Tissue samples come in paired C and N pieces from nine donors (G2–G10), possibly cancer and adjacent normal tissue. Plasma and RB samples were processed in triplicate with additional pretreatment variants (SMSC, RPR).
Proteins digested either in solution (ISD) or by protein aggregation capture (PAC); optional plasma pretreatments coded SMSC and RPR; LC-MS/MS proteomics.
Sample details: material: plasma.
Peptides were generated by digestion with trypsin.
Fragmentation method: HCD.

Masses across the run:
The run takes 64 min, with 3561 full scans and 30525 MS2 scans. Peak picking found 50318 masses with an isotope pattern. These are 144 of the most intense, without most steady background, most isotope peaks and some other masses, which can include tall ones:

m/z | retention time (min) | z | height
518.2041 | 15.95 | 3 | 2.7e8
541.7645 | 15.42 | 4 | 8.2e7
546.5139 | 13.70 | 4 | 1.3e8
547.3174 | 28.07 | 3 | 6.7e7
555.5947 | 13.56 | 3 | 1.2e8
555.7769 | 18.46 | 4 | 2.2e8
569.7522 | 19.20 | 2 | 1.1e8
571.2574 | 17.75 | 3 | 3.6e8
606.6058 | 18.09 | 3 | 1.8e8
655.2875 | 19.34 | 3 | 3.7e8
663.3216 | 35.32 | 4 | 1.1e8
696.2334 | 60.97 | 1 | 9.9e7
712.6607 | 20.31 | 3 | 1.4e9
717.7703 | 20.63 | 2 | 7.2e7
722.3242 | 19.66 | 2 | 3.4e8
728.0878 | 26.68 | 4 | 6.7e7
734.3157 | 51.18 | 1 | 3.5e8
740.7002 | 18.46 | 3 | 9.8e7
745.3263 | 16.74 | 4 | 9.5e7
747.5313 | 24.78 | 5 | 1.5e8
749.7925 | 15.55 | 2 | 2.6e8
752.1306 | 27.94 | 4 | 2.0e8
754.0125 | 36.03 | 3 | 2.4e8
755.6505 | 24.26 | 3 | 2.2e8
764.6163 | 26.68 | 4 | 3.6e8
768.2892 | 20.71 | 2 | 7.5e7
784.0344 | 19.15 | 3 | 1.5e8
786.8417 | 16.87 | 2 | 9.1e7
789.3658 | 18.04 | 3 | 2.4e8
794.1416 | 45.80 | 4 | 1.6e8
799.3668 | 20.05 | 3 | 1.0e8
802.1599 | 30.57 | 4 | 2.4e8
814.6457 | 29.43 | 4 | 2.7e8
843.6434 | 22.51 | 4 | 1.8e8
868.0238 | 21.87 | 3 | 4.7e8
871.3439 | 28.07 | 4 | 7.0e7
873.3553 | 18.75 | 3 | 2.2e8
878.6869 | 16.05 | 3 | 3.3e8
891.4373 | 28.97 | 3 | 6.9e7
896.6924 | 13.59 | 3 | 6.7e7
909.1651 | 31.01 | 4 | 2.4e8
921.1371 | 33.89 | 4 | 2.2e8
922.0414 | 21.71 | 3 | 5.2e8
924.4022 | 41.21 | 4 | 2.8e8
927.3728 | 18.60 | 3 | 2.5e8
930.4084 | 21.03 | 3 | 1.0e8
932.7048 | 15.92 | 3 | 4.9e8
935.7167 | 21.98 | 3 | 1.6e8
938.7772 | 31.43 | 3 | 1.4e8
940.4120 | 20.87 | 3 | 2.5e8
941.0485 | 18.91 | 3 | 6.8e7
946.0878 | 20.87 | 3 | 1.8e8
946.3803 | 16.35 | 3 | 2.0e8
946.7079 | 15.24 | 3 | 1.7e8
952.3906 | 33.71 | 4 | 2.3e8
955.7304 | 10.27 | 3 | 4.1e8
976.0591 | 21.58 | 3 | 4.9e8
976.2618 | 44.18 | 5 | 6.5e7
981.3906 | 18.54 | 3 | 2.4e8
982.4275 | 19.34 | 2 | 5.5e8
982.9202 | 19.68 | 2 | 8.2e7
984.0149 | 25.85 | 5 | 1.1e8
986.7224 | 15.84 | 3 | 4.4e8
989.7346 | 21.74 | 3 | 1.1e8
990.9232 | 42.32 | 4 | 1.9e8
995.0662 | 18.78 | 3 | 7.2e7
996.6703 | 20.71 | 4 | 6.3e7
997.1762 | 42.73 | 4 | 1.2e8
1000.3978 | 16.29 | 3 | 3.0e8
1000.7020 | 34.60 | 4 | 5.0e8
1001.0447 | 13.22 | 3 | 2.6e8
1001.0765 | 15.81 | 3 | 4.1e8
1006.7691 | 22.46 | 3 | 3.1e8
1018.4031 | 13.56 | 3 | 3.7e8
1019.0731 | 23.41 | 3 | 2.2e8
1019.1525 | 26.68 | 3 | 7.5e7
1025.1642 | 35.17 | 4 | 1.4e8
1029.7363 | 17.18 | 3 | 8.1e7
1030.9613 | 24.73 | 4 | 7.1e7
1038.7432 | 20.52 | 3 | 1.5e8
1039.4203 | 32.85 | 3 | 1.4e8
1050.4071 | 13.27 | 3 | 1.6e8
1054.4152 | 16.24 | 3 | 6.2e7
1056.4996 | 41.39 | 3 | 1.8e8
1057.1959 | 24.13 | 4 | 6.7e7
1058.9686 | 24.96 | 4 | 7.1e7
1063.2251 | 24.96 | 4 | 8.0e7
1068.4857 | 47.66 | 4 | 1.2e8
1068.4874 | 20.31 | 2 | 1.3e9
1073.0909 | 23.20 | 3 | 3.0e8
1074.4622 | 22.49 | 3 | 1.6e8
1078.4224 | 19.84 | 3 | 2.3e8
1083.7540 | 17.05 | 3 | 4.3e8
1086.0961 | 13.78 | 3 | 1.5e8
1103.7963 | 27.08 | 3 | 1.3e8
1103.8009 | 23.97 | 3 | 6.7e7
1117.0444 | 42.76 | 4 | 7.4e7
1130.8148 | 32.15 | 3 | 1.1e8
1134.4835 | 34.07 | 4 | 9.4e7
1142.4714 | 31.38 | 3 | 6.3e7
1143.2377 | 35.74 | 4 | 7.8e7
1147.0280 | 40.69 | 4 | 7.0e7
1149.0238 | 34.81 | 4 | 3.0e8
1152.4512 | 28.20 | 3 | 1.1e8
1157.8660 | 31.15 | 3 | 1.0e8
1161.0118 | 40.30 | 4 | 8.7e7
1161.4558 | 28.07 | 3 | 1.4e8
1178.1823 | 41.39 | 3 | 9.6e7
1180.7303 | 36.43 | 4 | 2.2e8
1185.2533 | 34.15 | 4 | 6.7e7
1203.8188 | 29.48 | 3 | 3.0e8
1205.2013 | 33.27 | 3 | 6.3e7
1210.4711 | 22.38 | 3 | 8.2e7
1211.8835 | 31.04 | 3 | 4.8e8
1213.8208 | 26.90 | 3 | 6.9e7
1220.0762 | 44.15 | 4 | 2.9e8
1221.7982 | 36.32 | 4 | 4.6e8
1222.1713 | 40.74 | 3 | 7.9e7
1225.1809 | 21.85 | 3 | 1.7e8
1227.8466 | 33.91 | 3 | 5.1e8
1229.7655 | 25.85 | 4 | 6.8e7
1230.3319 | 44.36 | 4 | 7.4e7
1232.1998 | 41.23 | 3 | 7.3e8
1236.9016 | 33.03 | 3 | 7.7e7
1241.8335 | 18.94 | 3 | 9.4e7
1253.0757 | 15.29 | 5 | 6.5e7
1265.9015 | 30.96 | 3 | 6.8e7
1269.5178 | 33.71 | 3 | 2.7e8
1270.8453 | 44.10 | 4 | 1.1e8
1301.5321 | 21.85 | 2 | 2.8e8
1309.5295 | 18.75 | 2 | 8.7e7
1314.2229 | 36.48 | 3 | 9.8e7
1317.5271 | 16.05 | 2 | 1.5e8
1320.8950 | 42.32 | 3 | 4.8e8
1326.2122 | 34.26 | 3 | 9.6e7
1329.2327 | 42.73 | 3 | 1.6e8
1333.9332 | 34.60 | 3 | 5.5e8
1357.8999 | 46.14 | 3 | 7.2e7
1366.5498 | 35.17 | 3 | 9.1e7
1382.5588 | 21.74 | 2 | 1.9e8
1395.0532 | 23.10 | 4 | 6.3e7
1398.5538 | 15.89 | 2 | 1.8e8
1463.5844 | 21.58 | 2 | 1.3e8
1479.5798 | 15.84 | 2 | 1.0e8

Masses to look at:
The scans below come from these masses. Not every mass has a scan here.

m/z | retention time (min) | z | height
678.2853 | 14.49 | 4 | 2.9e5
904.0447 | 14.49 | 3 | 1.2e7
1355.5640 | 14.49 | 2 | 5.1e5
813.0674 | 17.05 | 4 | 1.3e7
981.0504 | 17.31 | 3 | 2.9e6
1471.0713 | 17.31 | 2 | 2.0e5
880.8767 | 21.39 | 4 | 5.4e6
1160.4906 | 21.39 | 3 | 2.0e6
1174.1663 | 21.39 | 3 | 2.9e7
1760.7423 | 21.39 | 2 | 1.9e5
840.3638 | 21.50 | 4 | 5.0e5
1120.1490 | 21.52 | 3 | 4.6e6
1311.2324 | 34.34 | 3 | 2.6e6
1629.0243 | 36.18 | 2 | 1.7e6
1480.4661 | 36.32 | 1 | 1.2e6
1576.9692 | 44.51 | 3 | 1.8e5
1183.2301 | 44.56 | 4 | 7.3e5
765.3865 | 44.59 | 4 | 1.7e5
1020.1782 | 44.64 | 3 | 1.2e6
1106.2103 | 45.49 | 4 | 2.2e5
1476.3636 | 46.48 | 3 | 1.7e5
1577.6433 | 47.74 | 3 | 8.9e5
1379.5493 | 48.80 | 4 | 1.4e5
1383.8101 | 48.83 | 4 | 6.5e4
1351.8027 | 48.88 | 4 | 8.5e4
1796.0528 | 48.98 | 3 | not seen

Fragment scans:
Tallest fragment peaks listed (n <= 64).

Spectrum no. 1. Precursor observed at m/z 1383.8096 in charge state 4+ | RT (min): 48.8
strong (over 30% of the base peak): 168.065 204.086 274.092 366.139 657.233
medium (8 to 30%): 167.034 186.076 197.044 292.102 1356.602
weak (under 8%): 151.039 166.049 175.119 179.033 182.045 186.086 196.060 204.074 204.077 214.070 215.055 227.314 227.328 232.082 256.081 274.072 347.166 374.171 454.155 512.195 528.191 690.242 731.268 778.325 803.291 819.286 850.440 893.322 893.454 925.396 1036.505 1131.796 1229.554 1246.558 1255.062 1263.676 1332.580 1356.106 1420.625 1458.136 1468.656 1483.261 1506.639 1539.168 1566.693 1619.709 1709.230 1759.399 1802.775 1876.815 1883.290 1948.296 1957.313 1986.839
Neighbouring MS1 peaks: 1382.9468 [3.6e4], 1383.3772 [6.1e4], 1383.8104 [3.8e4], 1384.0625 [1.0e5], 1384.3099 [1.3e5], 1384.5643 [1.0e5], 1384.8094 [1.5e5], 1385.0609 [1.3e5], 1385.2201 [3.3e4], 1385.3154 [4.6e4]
Labelled peaks:
* 168.065 = ox HexNAc-2H2O
* 175.119 = y(1)
* 186.076 = ox HexNAc-H2O
* 204.086 = ox HexNAc
* 274.092 = ox NeuAc-H2O
* 292.102 = ox NeuAc
* 347.166 = y(3)
* 366.139 = ox HexHexNAc
* 512.195 = ox HexHexNAcFuc
* 528.191 = ox Hex2HexNAc
* 657.233 = ox HexHexNAcNeuAc
* 778.325 = y(6)
* 925.396 = y(7)
* 1332.580 = y(10)
* 1356.106 = Y1(2+)
* 1356.602 = Y1(2+) M+1
* 1506.639 = y(12)
* 1566.693 = b(13)-NH3
* 1619.709 = Y4(2+)
Best candidate: QLEEFLNQSSPFYFWMNGDR plus an N-glycan near 3024 Da; its composition is open
Reliability: high
Runners-up: -

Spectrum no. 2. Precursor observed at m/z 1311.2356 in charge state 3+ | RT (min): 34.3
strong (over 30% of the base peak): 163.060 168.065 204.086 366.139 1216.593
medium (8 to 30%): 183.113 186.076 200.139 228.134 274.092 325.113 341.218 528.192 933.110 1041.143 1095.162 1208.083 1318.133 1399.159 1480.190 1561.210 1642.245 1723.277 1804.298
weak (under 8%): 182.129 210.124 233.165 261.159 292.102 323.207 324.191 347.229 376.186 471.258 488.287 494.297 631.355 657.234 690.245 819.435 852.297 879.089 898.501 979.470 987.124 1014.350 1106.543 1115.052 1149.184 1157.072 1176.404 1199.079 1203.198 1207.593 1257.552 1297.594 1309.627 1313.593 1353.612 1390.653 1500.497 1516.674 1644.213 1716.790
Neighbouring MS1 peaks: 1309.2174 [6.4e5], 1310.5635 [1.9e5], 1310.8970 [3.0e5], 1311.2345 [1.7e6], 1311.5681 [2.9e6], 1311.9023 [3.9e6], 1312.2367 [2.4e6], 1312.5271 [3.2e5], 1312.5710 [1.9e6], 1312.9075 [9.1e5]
Labelled peaks:
* 168.065 = ox HexNAc-2H2O
* 186.076 = ox HexNAc-H2O
* 200.139 = a(2)
* 204.086 = ox HexNAc
* 210.124 = b(2)-H2O
* 228.134 = b(2)
* 233.165 = int. LF-CO
* 261.159 = int. LF
* 323.207 = b(3)-H2O
* 324.191 = b(3)-NH3
* 341.218 = b(3)
* 347.229 = y(3)
* 366.139 = ox HexHexNAc
* 376.186 = int. FLD
* 471.258 = b(4)-NH3
* 488.287 = b(4)
* 494.297 = y(4)
* 528.192 = ox Hex2HexNAc
* 631.355 = y(5)
* 819.435 = y(7)
* 879.089 = Y2(3+)
* 898.501 = b(8)-H2O
* 933.110 = Y3(3+)
* 979.470 = y(8)
* 987.124 = Y4(3+)
* 1041.143 = Y5(3+)
* 1115.052 = Y0(2+)
* 1216.593 = Y1(2+)
* 1313.593 = y(11)
* 1318.133 = Y2(2+)
* 1399.159 = Y3(2+)
* 1480.190 = Y4(2+)
* 1561.210 = Y5(2+)
Best candidate: QVLFLDTVYGNC[Carbamidomethyl]STHFTVK, glycosylated (about 1703 Da of glycan, composition uncertain)
Reliability: high
Runners-up: -

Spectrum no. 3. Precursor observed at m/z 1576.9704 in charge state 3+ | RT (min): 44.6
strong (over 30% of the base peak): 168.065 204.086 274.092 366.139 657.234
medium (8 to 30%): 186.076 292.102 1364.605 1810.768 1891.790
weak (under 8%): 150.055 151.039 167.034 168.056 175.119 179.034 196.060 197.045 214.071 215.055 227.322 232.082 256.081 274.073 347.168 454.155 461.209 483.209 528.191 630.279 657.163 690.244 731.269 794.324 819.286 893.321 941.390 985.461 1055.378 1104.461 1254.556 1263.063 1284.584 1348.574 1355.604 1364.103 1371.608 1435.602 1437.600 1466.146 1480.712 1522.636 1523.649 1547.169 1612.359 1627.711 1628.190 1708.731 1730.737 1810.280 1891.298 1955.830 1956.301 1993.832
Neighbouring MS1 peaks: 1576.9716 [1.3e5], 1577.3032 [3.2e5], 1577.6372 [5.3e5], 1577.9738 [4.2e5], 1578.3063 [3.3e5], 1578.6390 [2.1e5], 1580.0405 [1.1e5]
Labelled peaks:
* 168.065 = ox HexNAc-2H2O
* 175.119 = y(1)
* 186.076 = ox HexNAc-H2O
* 204.086 = ox HexNAc
* 274.092 = ox NeuAc-H2O
* 292.102 = ox NeuAc
* 347.168 = y(3)
* 366.139 = ox HexHexNAc
* 461.209 = y(4)
* 483.209 = b(4)-NH3
* 528.191 = ox Hex2HexNAc
* 630.279 = b(5)-NH3
* 657.234 = ox HexHexNAcNeuAc
* 794.324 = y(6)
* 941.390 = y(7)
* 985.461 = b(8)-NH3
* 1104.461 = y(8)
* 1284.584 = y(10)-CH4SO
* 1348.574 = y(10)
* 1364.103 = Y1(2+)
* 1364.605 = Y1(2+) M+1
* 1371.608 = y(11)-CH4SO
* 1435.602 = y(11)
* 1522.636 = y(12)
* 1523.649 = y(12) M+1
* 1627.711 = Y4(2+)
* 1708.731 = Y5(2+)
Best candidate: QLEEFLN[Glycan:HexNAc4Hex5NeuAc2]QSSPFYFWM[Oxidation]NGDR
Reliability: high
Runners-up: -

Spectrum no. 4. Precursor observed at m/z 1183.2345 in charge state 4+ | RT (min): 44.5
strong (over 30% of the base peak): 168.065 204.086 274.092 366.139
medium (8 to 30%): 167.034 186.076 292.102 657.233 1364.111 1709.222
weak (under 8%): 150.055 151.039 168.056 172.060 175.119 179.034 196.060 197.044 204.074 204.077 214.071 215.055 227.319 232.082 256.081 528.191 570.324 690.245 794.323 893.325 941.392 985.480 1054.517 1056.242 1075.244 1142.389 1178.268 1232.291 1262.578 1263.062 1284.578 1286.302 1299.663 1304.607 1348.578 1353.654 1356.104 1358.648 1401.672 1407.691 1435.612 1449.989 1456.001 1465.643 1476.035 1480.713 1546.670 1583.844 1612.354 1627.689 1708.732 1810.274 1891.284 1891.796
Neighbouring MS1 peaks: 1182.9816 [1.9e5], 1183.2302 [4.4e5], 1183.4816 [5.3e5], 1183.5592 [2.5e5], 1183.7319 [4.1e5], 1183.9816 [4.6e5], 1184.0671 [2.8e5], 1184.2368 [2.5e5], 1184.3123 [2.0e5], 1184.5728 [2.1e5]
Labelled peaks:
* 168.065 = ox HexNAc-2H2O
* 175.119 = y(1)
* 186.076 = ox HexNAc-H2O
* 204.086 = ox HexNAc
* 274.092 = ox NeuAc-H2O
* 292.102 = ox NeuAc
* 366.139 = ox HexHexNAc
* 528.191 = ox Hex2HexNAc
* 657.233 = ox HexHexNAcNeuAc
* 794.323 = y(6)
* 941.392 = y(7)
* 1262.578 = Y0(2+)
* 1284.578 = y(10)-CH4SO
* 1348.578 = y(10)
* 1364.111 = Y1(2+)
* 1435.612 = y(11)
* 1465.643 = Y2(2+)
* 1546.670 = Y3(2+)
* 1627.689 = Y4(2+)
* 1708.732 = Y5(2+)
* 1709.222 = Y5(2+) M+1
Best candidate: QLEEFLN[Glycan:HexNAc4Hex5NeuAc2]QSSPFYFWM[Oxidation]NGDR isolated at M+1
Reliability: high
Runners-up: -

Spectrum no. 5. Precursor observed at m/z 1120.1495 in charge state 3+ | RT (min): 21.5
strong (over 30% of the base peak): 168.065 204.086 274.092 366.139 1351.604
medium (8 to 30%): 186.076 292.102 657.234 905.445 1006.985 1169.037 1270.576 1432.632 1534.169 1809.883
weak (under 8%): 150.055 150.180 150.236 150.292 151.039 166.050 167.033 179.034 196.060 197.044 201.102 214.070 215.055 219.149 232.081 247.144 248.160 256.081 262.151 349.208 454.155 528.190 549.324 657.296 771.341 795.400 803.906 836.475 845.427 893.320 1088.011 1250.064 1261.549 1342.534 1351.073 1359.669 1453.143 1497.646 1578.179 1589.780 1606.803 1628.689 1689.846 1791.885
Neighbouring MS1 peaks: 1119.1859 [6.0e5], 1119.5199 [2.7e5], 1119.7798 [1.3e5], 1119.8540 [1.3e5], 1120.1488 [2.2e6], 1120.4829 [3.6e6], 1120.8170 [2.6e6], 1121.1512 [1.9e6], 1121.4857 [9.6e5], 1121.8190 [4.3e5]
Labelled peaks:
* 168.065 = ox HexNAc-2H2O
* 186.076 = ox HexNAc-H2O
* 204.086 = ox HexNAc
* 219.149 = a(2)
* 247.144 = b(2)
* 248.160 = y(2)
* 274.092 = ox NeuAc-H2O
* 292.102 = ox NeuAc
* 349.208 = y(3)
* 366.139 = ox HexHexNAc
* 528.190 = ox Hex2HexNAc
* 549.324 = y(5)
* 657.234 = ox HexHexNAcNeuAc
* 657.296 = b(6)
* 771.341 = b(7)
* 803.906 = Y0(2+)
* 836.475 = y(8)
* 905.445 = Y1(2+)
* 1006.985 = Y2(2+)
* 1088.011 = Y3(2+)
* 1169.037 = Y4(2+)
* 1250.064 = Y5(2+)
* 1606.803 = Y0
* 1809.883 = Y1
Best candidate: FVEGSHN[Glycan:HexNAc4Hex4NeuAc1]STVSLTTK
Reliability: high
Runners-up: -

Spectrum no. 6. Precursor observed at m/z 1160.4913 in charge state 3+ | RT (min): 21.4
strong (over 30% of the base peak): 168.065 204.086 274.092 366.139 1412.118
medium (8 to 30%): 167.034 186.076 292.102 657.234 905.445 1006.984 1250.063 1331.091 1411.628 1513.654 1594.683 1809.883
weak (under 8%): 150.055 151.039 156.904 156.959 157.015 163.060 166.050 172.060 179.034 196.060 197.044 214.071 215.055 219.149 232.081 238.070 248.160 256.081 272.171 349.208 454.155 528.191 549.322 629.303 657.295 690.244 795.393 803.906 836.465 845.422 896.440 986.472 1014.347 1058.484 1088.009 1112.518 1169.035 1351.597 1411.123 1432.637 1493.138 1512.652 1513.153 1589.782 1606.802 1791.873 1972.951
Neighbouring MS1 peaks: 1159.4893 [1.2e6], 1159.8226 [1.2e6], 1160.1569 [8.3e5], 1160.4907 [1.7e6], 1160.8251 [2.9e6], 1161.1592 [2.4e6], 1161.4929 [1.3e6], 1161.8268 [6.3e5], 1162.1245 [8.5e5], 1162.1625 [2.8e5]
Labelled peaks:
* 168.065 = ox HexNAc-2H2O
* 186.076 = ox HexNAc-H2O
* 204.086 = ox HexNAc
* 219.149 = a(2)
* 248.160 = y(2)
* 274.092 = ox NeuAc-H2O
* 292.102 = ox NeuAc
* 349.208 = y(3)
* 366.139 = ox HexHexNAc
* 528.191 = ox Hex2HexNAc
* 549.322 = y(5)
* 629.303 = a(6)
* 657.234 = ox HexHexNAcNeuAc
* 657.295 = b(6)
* 803.906 = Y0(2+)
* 836.465 = y(8)
* 905.445 = Y1(2+)
* 1006.984 = Y2(2+)
* 1058.484 = b(10)
* 1088.009 = Y3(2+)
* 1169.035 = Y4(2+)
* 1250.063 = Y5(2+)
* 1606.802 = Y0
* 1809.883 = Y1
Best candidate: FVEGSHN[Glycan:HexNAc3Hex6NeuAc1]STVSLTTK
Reliability: high
Runners-up: -

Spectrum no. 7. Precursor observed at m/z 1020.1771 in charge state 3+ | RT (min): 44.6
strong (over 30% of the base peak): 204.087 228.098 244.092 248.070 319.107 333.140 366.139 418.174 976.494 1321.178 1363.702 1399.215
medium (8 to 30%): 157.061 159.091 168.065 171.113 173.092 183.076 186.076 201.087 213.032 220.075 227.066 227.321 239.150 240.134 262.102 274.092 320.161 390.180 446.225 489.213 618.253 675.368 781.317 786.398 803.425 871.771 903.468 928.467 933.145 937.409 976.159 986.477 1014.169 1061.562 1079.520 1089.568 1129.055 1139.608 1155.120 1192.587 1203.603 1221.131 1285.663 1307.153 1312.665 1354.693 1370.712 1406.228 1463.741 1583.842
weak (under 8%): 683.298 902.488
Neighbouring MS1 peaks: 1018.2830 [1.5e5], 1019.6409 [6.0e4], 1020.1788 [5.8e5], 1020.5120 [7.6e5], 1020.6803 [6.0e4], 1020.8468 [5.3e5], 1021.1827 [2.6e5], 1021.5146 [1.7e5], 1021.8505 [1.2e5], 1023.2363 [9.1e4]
Labelled peaks:
* 159.091 = immonium W
* 171.113 = int. AV
* 173.092 = int. AE-CO
* 183.076 = int. AE-H2O
* 201.087 = int. AE
* 220.075 = a(2)
* 244.092 = y(2)-H2O
* 248.070 = b(2)
* 262.102 = y(2)
* 319.107 = b(3)
* 320.161 = int. YGV
* 333.140 = y(3)
* 390.180 = a(4)
* 418.174 = b(4)
* 446.225 = y(4)
* 489.213 = b(5)
* 618.253 = b(6)
* 675.368 = y(6)
* 781.317 = b(7)
* 786.398 = y(7)-NH3
* 803.425 = y(7)
* 902.488 = y(8)
* 928.467 = b(17)(2+)
* 937.409 = b(9)
* 1014.169 = parent-H2O(3+)
* 1061.562 = y(18)(2+)
* 1139.608 = y(20)(2+)
* 1192.587 = b(21)(2+)
* 1203.603 = y(10)
* 1221.131 = y(21)(2+)
* 1285.663 = y(22)(2+)
* 1307.153 = b(23)(2+)
* 1312.665 = y(23)-NH3(2+)
* 1321.178 = y(23)(2+)
* 1354.693 = b(24)-H2O(2+)
* 1363.702 = b(24)(2+)
* 1370.712 = y(24)(2+)
* 1399.215 = b(25)(2+)
* 1406.228 = y(25)(2+)
* 1463.741 = b(26)(2+)
Best candidate: SC[Carbamidomethyl]AVAEYGVYVKVTSIQDWVQKTIAEN
Reliability: very high
Runners-up: -

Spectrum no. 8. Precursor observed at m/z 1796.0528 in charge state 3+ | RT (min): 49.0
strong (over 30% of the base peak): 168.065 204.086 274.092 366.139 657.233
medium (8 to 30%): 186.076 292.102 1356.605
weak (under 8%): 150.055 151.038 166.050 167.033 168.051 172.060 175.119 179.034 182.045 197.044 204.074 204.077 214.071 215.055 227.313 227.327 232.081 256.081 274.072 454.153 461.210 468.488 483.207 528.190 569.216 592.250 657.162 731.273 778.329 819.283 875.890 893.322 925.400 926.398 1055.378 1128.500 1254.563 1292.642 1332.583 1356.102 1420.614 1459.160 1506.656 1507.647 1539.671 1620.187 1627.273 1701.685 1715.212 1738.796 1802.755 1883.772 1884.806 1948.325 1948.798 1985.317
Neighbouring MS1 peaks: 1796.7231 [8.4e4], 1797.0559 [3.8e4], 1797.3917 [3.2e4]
Labelled peaks:
* 168.065 = ox HexNAc-2H2O
* 175.119 = y(1)
* 186.076 = ox HexNAc-H2O
* 204.086 = ox HexNAc
* 274.092 = ox NeuAc-H2O
* 292.102 = ox NeuAc
* 366.139 = ox HexHexNAc
* 461.210 = y(4)
* 483.207 = b(4)-NH3
* 528.190 = ox Hex2HexNAc
* 592.250 = y(5)
* 657.233 = ox HexHexNAcNeuAc
* 778.329 = y(6)
* 925.400 = y(7)
* 926.398 = y(7) M+1
* 1254.563 = Y0(2+)
* 1332.583 = y(10)
* 1356.102 = Y1(2+)
* 1356.605 = Y1(2+) M+1
* 1506.656 = y(12)
* 1507.647 = y(12) M+1
Best candidate: QLEEFLNQSSPFYFWMNGDR with an N-glycan of about 2878 Da, composition not settled
Reliability: high
Runners-up: -

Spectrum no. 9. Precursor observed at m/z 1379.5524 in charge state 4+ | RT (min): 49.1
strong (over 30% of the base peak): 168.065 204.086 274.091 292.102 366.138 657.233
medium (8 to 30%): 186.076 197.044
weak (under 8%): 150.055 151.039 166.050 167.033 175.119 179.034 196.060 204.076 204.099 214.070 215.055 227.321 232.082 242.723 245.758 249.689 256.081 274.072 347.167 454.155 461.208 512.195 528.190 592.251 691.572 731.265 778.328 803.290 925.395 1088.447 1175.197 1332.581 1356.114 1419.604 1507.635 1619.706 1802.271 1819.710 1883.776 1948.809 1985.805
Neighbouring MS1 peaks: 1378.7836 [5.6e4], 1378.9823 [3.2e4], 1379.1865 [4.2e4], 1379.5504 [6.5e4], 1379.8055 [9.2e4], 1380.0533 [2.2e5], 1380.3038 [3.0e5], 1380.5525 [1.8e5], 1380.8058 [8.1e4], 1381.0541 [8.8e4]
Labelled peaks:
* 168.065 = ox HexNAc-2H2O
* 175.119 = y(1)
* 186.076 = ox HexNAc-H2O
* 204.086 = ox HexNAc
* 274.091 = ox NeuAc-H2O
* 292.102 = ox NeuAc
* 347.167 = y(3)
* 366.138 = ox HexHexNAc
* 461.208 = y(4)
* 512.195 = ox HexHexNAcFuc
* 528.190 = ox Hex2HexNAc
* 592.251 = y(5)
* 657.233 = ox HexHexNAcNeuAc
* 778.328 = y(6)
* 925.395 = y(7)
* 1088.447 = y(8)
* 1332.581 = y(10)
* 1356.114 = Y1(2+)
* 1419.604 = y(11)
* 1619.706 = Y4(2+)
Best candidate: QLEEFLN[Glycan:HexNAc5Hex6Fuc1NeuAc3]QSSPFYFWMNGDR
Reliability: high
Runners-up: -

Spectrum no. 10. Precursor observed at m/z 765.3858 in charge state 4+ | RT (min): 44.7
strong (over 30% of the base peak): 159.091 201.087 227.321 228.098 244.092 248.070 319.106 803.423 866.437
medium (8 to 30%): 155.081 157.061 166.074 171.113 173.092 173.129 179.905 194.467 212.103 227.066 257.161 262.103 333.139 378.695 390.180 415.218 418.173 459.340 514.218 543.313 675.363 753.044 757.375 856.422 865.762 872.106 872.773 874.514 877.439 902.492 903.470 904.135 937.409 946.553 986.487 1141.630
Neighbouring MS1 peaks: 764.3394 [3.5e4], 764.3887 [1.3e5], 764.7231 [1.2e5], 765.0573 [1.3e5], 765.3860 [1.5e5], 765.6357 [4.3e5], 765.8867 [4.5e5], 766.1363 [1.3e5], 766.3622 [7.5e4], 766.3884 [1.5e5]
The same neutral mass as scan 7, at another charge and at about the same time. Recurring here: scan 7's b(3), b(4), b(9), y(2), y(3), y(6), y(7) and y(8).
Labelled peaks:
* 159.091 = immonium W
* 171.113 = int. AV
* 173.092 = int. AE-CO
* 201.087 = int. AE
* 244.092 = y(2)-H2O
* 248.070 = b(2)
* 257.161 = int. QK
* 262.103 = y(2)
* 319.106 = b(3)
* 333.139 = y(3)
* 390.180 = a(4)
* 415.218 = int. TIAE
* 418.173 = b(4)
* 675.363 = y(6)
* 757.375 = y(13)-H2O(2+)
* 803.423 = y(7)
* 866.437 = y(15)(2+)
* 902.492 = y(8)
* 937.409 = b(9)
Best candidate: SC[Carbamidomethyl]AVAEYGVYVKVTSIQDWVQKTIAEN
Reliability: high
Runners-up: -

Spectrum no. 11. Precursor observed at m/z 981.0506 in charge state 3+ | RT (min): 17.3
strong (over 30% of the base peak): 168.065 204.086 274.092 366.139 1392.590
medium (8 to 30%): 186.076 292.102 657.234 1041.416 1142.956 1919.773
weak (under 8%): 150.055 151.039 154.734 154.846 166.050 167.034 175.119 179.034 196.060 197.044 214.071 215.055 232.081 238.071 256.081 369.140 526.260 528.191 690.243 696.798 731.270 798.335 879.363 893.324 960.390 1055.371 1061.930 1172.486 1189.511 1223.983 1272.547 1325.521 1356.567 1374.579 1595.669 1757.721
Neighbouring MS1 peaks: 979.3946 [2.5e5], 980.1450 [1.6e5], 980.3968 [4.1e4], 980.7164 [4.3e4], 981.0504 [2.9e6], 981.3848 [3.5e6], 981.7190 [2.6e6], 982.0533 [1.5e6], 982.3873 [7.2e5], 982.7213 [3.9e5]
Labelled peaks:
* 168.065 = ox HexNAc-2H2O
* 175.119 = y(1)
* 186.076 = ox HexNAc-H2O
* 204.086 = ox HexNAc
* 274.092 = ox NeuAc-H2O
* 292.102 = ox NeuAc
* 366.139 = ox HexHexNAc
* 369.140 = b(3)-H2O
* 526.260 = y(4)
* 528.191 = ox Hex2HexNAc
* 657.234 = ox HexHexNAcNeuAc
* 696.798 = Y1(2+)
* 798.335 = Y2(2+)
* 879.363 = Y3(2+)
* 960.390 = Y4(2+)
* 1041.416 = Y5(2+)
* 1189.511 = Y0
* 1392.590 = Y1
* 1595.669 = Y2
* 1757.721 = Y3
* 1919.773 = Y4
Best candidate: EEQYN[Glycan:HexNAc4Hex4NeuAc1]STYR
Reliability: high
Runners-up: -

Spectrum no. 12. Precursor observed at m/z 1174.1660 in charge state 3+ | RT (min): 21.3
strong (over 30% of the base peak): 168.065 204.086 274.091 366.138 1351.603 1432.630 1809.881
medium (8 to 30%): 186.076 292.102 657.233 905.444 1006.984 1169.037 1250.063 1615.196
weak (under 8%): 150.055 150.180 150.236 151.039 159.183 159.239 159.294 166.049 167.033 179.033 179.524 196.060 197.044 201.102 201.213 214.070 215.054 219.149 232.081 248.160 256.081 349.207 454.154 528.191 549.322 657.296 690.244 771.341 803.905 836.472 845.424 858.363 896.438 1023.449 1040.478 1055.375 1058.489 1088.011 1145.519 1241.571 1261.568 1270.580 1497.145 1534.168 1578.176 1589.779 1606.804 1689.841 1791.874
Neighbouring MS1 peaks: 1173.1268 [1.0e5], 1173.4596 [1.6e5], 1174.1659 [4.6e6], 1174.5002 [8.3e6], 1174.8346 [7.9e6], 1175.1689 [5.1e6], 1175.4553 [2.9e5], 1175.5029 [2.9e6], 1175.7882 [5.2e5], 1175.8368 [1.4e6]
Labelled peaks:
* 168.065 = ox HexNAc-2H2O
* 186.076 = ox HexNAc-H2O
* 204.086 = ox HexNAc
* 219.149 = a(2)
* 248.160 = y(2)
* 274.091 = ox NeuAc-H2O
* 292.102 = ox NeuAc
* 349.207 = y(3)
* 366.138 = ox HexHexNAc
* 528.191 = ox Hex2HexNAc
* 549.322 = y(5)
* 657.233 = ox HexHexNAcNeuAc
* 657.296 = b(6)
* 771.341 = b(7)
* 803.905 = Y0(2+)
* 836.472 = y(8)
* 905.444 = Y1(2+)
* 1006.984 = Y2(2+)
* 1040.478 = b(10)-H2O
* 1058.489 = b(10)
* 1088.011 = Y3(2+)
* 1145.519 = b(11)
* 1169.037 = Y4(2+)
* 1241.571 = b(12)-NH3
* 1250.063 = Y5(2+)
* 1606.804 = Y0
* 1809.881 = Y1
Best candidate: FVEGSHN[Glycan:HexNAc4Hex5NeuAc1]STVSLTTK
Reliability: high
Runners-up: -

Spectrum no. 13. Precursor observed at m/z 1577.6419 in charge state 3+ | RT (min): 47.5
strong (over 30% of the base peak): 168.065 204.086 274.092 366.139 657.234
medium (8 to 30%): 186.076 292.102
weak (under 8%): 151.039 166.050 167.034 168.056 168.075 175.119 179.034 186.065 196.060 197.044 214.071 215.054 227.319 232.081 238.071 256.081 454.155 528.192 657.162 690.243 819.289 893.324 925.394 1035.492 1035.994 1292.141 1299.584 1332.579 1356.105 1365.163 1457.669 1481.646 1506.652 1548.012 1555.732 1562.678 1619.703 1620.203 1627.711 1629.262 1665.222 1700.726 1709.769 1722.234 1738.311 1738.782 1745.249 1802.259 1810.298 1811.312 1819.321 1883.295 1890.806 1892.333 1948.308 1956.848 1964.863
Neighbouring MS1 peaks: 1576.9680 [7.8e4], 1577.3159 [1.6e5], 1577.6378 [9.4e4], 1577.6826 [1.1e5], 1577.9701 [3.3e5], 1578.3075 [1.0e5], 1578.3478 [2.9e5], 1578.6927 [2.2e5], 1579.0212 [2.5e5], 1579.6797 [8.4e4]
Labelled peaks:
* 168.065 = ox HexNAc-2H2O
* 175.119 = y(1)
* 186.076 = ox HexNAc-H2O
* 204.086 = ox HexNAc
* 366.139 = ox HexHexNAc
* 528.192 = ox Hex2HexNAc
* 925.394 = y(7)
* 1332.579 = y(10)
* 1356.105 = Y1(2+)
* 1457.669 = Y2(2+)
* 1506.652 = y(12)
* 1619.703 = Y4(2+)
* 1620.203 = Y4(2+) M+1
* 1700.726 = Y5(2+)
Best candidate: QLEEFLNQSSPFYFWMNGDR, glycosylated (about 2223 Da of glycan, composition uncertain)
Reliability: high
Runners-up: -

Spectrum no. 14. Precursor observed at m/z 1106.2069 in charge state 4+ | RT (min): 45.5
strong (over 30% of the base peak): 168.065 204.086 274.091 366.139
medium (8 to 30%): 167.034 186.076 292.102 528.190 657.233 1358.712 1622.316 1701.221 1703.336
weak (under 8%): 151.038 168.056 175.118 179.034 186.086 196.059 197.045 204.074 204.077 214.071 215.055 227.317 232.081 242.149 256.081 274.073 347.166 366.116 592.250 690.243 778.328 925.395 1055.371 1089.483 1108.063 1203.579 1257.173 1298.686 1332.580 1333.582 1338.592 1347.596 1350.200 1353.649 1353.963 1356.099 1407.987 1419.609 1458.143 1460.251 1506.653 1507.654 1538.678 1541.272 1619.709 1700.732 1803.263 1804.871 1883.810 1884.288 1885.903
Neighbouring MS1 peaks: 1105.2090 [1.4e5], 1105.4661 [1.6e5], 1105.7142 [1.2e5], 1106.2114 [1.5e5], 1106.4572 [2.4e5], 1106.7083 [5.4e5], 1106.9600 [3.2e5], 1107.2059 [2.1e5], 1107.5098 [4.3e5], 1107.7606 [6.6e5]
Labelled peaks:
* 168.065 = ox HexNAc-2H2O
* 175.118 = y(1)
* 186.076 = ox HexNAc-H2O
* 204.086 = ox HexNAc
* 242.149 = b(2)
* 274.091 = ox NeuAc-H2O
* 292.102 = ox NeuAc
* 347.166 = y(3)
* 366.139 = ox HexHexNAc
* 528.190 = ox Hex2HexNAc
* 592.250 = y(5)
* 657.233 = ox HexHexNAcNeuAc
* 778.328 = y(6)
* 925.395 = y(7)
* 1332.580 = y(10)
* 1333.582 = y(10) M+1
* 1356.099 = Y1(2+)
* 1419.609 = y(11)
* 1506.653 = y(12)
* 1507.654 = y(12) M+1
* 1538.678 = Y3(2+)
* 1619.709 = Y4(2+)
* 1700.732 = Y5(2+)
* 1701.221 = Y5(2+) M+1
Best candidate: QLEEFLN[Glycan:HexNAc4Hex5NeuAc1]QSSPFYFWMNGDR
Reliability: high
Runners-up: -

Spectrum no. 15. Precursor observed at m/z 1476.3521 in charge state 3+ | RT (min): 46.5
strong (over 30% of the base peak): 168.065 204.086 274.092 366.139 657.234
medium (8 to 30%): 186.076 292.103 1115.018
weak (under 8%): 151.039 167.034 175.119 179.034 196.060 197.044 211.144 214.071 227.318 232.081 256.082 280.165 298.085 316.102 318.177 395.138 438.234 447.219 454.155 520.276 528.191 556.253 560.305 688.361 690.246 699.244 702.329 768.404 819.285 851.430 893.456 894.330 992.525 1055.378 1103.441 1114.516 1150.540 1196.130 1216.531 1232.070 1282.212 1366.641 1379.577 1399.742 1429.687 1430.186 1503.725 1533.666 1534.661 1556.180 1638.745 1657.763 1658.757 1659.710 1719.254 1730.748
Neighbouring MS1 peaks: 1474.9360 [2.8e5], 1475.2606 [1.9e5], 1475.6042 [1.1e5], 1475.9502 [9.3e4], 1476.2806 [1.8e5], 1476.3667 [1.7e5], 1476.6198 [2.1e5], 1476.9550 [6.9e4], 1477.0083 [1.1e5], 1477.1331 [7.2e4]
Labelled peaks:
* 318.177 = y(3)
* 447.219 = y(4)
* 560.305 = y(5)
* 688.361 = y(6)
* 851.430 = y(7)
* 1103.441 = b(11)-NH3
* 1115.018 = y(19)(2+)
* 1150.540 = y(20)(2+)
* 1216.531 = b(12)-NH3
* 1232.070 = y(21)(2+)
* 1430.186 = y(25)(2+)
* 1503.725 = y(26)(2+)
* 1658.757 = y(13)
Best candidate: C[Carbamidomethyl]GPPPPIDNGDITSFPLSVYAPASSVEYQC[Carbamidomethyl]QN[Deamidated]LYQLEGNK
Reliability: low
Runners-up: C[Carbamidomethyl]GPPPPIDNGDITSFPLSVYAPASSVEYQ[Deamidated]C[Carbamidomethyl]QNLYQLEGNK (very low)

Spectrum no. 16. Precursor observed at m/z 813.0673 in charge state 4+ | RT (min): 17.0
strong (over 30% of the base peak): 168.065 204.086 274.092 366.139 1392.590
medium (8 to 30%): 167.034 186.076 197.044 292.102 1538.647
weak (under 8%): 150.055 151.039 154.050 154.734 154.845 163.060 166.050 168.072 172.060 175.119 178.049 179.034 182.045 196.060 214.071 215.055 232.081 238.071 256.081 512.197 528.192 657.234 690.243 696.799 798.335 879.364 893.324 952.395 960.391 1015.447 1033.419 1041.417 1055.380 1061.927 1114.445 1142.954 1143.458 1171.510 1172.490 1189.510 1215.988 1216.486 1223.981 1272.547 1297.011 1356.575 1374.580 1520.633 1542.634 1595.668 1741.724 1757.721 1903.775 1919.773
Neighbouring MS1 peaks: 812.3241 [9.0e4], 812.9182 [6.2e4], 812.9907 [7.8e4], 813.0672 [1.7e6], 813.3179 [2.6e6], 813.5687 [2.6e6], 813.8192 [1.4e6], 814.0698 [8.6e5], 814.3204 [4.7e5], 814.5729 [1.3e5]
Labelled peaks: no ion series assigned
Best candidate: no confident match

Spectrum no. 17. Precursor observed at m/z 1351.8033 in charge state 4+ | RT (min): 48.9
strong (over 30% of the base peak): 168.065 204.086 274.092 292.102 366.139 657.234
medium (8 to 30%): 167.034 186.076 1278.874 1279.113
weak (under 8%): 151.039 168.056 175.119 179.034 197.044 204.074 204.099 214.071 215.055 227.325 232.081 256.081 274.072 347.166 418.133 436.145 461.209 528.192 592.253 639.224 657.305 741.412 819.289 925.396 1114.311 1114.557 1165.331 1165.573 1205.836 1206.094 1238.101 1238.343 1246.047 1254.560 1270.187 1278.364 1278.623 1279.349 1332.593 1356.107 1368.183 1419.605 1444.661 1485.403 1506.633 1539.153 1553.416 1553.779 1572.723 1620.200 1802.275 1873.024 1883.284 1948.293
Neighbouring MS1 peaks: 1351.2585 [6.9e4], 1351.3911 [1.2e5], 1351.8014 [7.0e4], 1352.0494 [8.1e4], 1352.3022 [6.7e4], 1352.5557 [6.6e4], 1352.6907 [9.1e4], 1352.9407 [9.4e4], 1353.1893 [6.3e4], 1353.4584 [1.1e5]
Labelled peaks:
* 168.065 = ox HexNAc-2H2O
* 175.119 = y(1)
* 186.076 = ox HexNAc-H2O
* 204.086 = ox HexNAc
* 274.092 = ox NeuAc-H2O
* 292.102 = ox NeuAc
* 347.166 = y(3)
* 366.139 = ox HexHexNAc
* 461.209 = y(4)
* 528.192 = ox Hex2HexNAc
* 592.253 = y(5)
* 657.234 = ox HexHexNAcNeuAc
* 925.396 = y(7)
* 1254.560 = Y0(2+)
* 1332.593 = y(10)
* 1356.107 = Y1(2+)
* 1419.605 = y(11)
* 1506.633 = y(12)
Best candidate: QLEEFLNQSSPFYFWMNGDR, glycosylated (about 2895 Da of glycan, composition uncertain), taking the precursor as the M+1 isotope peak
Reliability: high
Runners-up: -

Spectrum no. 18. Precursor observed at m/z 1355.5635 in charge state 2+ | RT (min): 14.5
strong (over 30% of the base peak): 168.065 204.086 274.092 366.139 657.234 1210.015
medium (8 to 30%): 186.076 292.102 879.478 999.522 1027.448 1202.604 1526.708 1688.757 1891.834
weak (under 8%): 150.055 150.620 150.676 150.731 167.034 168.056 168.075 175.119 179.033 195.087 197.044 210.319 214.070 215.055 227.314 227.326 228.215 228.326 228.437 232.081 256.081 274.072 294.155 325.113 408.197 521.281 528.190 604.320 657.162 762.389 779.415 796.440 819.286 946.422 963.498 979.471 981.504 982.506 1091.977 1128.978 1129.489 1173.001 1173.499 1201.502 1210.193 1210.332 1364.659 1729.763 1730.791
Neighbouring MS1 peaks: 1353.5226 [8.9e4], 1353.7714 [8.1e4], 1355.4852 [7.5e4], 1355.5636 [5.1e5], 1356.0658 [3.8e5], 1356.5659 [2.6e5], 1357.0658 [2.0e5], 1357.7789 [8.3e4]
Labelled peaks:
* 168.065 = ox HexNAc-2H2O
* 175.119 = y(1)
* 186.076 = ox HexNAc-H2O
* 195.087 = b(2)
* 204.086 = ox HexNAc
* 274.092 = ox NeuAc-H2O
* 292.102 = ox NeuAc
* 294.155 = b(3)
* 366.139 = ox HexHexNAc
* 408.197 = b(4)
* 521.281 = b(5)
* 528.190 = ox Hex2HexNAc
* 604.320 = b(6)-H2O
* 657.234 = ox HexHexNAcNeuAc
* 796.440 = Y0
* 999.522 = Y1
* 1202.604 = Y2
* 1364.659 = Y3
* 1526.708 = Y4
* 1688.757 = Y5
Best candidate: GHVN[Glycan:HexNAc4Hex5NeuAc1]ITR
Reliability: high
Runners-up: -

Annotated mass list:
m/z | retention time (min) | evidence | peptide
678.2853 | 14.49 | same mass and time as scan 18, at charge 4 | GHVN[Glycan:HexNAc4Hex5NeuAc1]ITR
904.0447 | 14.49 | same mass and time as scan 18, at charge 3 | GHVN[Glycan:HexNAc4Hex5NeuAc1]ITR
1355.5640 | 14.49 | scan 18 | GHVN[Glycan:HexNAc4Hex5NeuAc1]ITR
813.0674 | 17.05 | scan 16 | unassigned
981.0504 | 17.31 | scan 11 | EEQYN[Glycan:HexNAc4Hex4NeuAc1]STYR
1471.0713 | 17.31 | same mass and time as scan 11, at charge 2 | EEQYN[Glycan:HexNAc4Hex4NeuAc1]STYR
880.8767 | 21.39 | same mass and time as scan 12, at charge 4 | FVEGSHN[Glycan:HexNAc4Hex5NeuAc1]STVSLTTK
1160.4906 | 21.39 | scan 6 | FVEGSHN[Glycan:HexNAc3Hex6NeuAc1]STVSLTTK
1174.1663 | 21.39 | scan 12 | FVEGSHN[Glycan:HexNAc4Hex5NeuAc1]STVSLTTK
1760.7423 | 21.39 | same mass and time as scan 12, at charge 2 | FVEGSHN[Glycan:HexNAc4Hex5NeuAc1]STVSLTTK
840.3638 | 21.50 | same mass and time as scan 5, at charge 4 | FVEGSHN[Glycan:HexNAc4Hex4NeuAc1]STVSLTTK
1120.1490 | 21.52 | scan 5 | FVEGSHN[Glycan:HexNAc4Hex4NeuAc1]STVSLTTK
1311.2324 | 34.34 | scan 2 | QVLFLDTVYGNC[Carbamidomethyl]STHFTVK, glycosylated (about 1703 Da of glycan, composition uncertain)
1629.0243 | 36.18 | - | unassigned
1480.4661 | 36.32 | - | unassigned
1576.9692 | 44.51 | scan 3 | QLEEFLN[Glycan:HexNAc4Hex5NeuAc2]QSSPFYFWM[Oxidation]NGDR
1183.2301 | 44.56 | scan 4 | QLEEFLN[Glycan:HexNAc4Hex5NeuAc2]QSSPFYFWM[Oxidation]NGDR isolated at M+1
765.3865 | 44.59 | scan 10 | SC[Carbamidomethyl]AVAEYGVYVKVTSIQDWVQKTIAEN
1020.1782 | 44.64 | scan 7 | SC[Carbamidomethyl]AVAEYGVYVKVTSIQDWVQKTIAEN
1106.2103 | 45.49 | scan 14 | QLEEFLN[Glycan:HexNAc4Hex5NeuAc1]QSSPFYFWMNGDR
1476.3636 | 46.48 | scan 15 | C[Carbamidomethyl]GPPPPIDNGDITSFPLSVYAPASSVEYQC[Carbamidomethyl]QN[Deamidated]LYQLEGNK (only a guess)
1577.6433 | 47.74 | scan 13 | QLEEFLNQSSPFYFWMNGDR with an N-glycan of about 2223 Da, composition not settled
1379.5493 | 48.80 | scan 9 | QLEEFLN[Glycan:HexNAc5Hex6Fuc1NeuAc3]QSSPFYFWMNGDR
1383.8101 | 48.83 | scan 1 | QLEEFLNQSSPFYFWMNGDR, glycosylated (about 3024 Da of glycan, composition uncertain)
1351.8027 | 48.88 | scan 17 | QLEEFLNQSSPFYFWMNGDR with an N-glycan of about 2895 Da, composition not settled, taking the precursor as the M+1 isotope peak
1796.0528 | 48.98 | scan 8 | QLEEFLNQSSPFYFWMNGDR plus an N-glycan near 2878 Da; its composition is open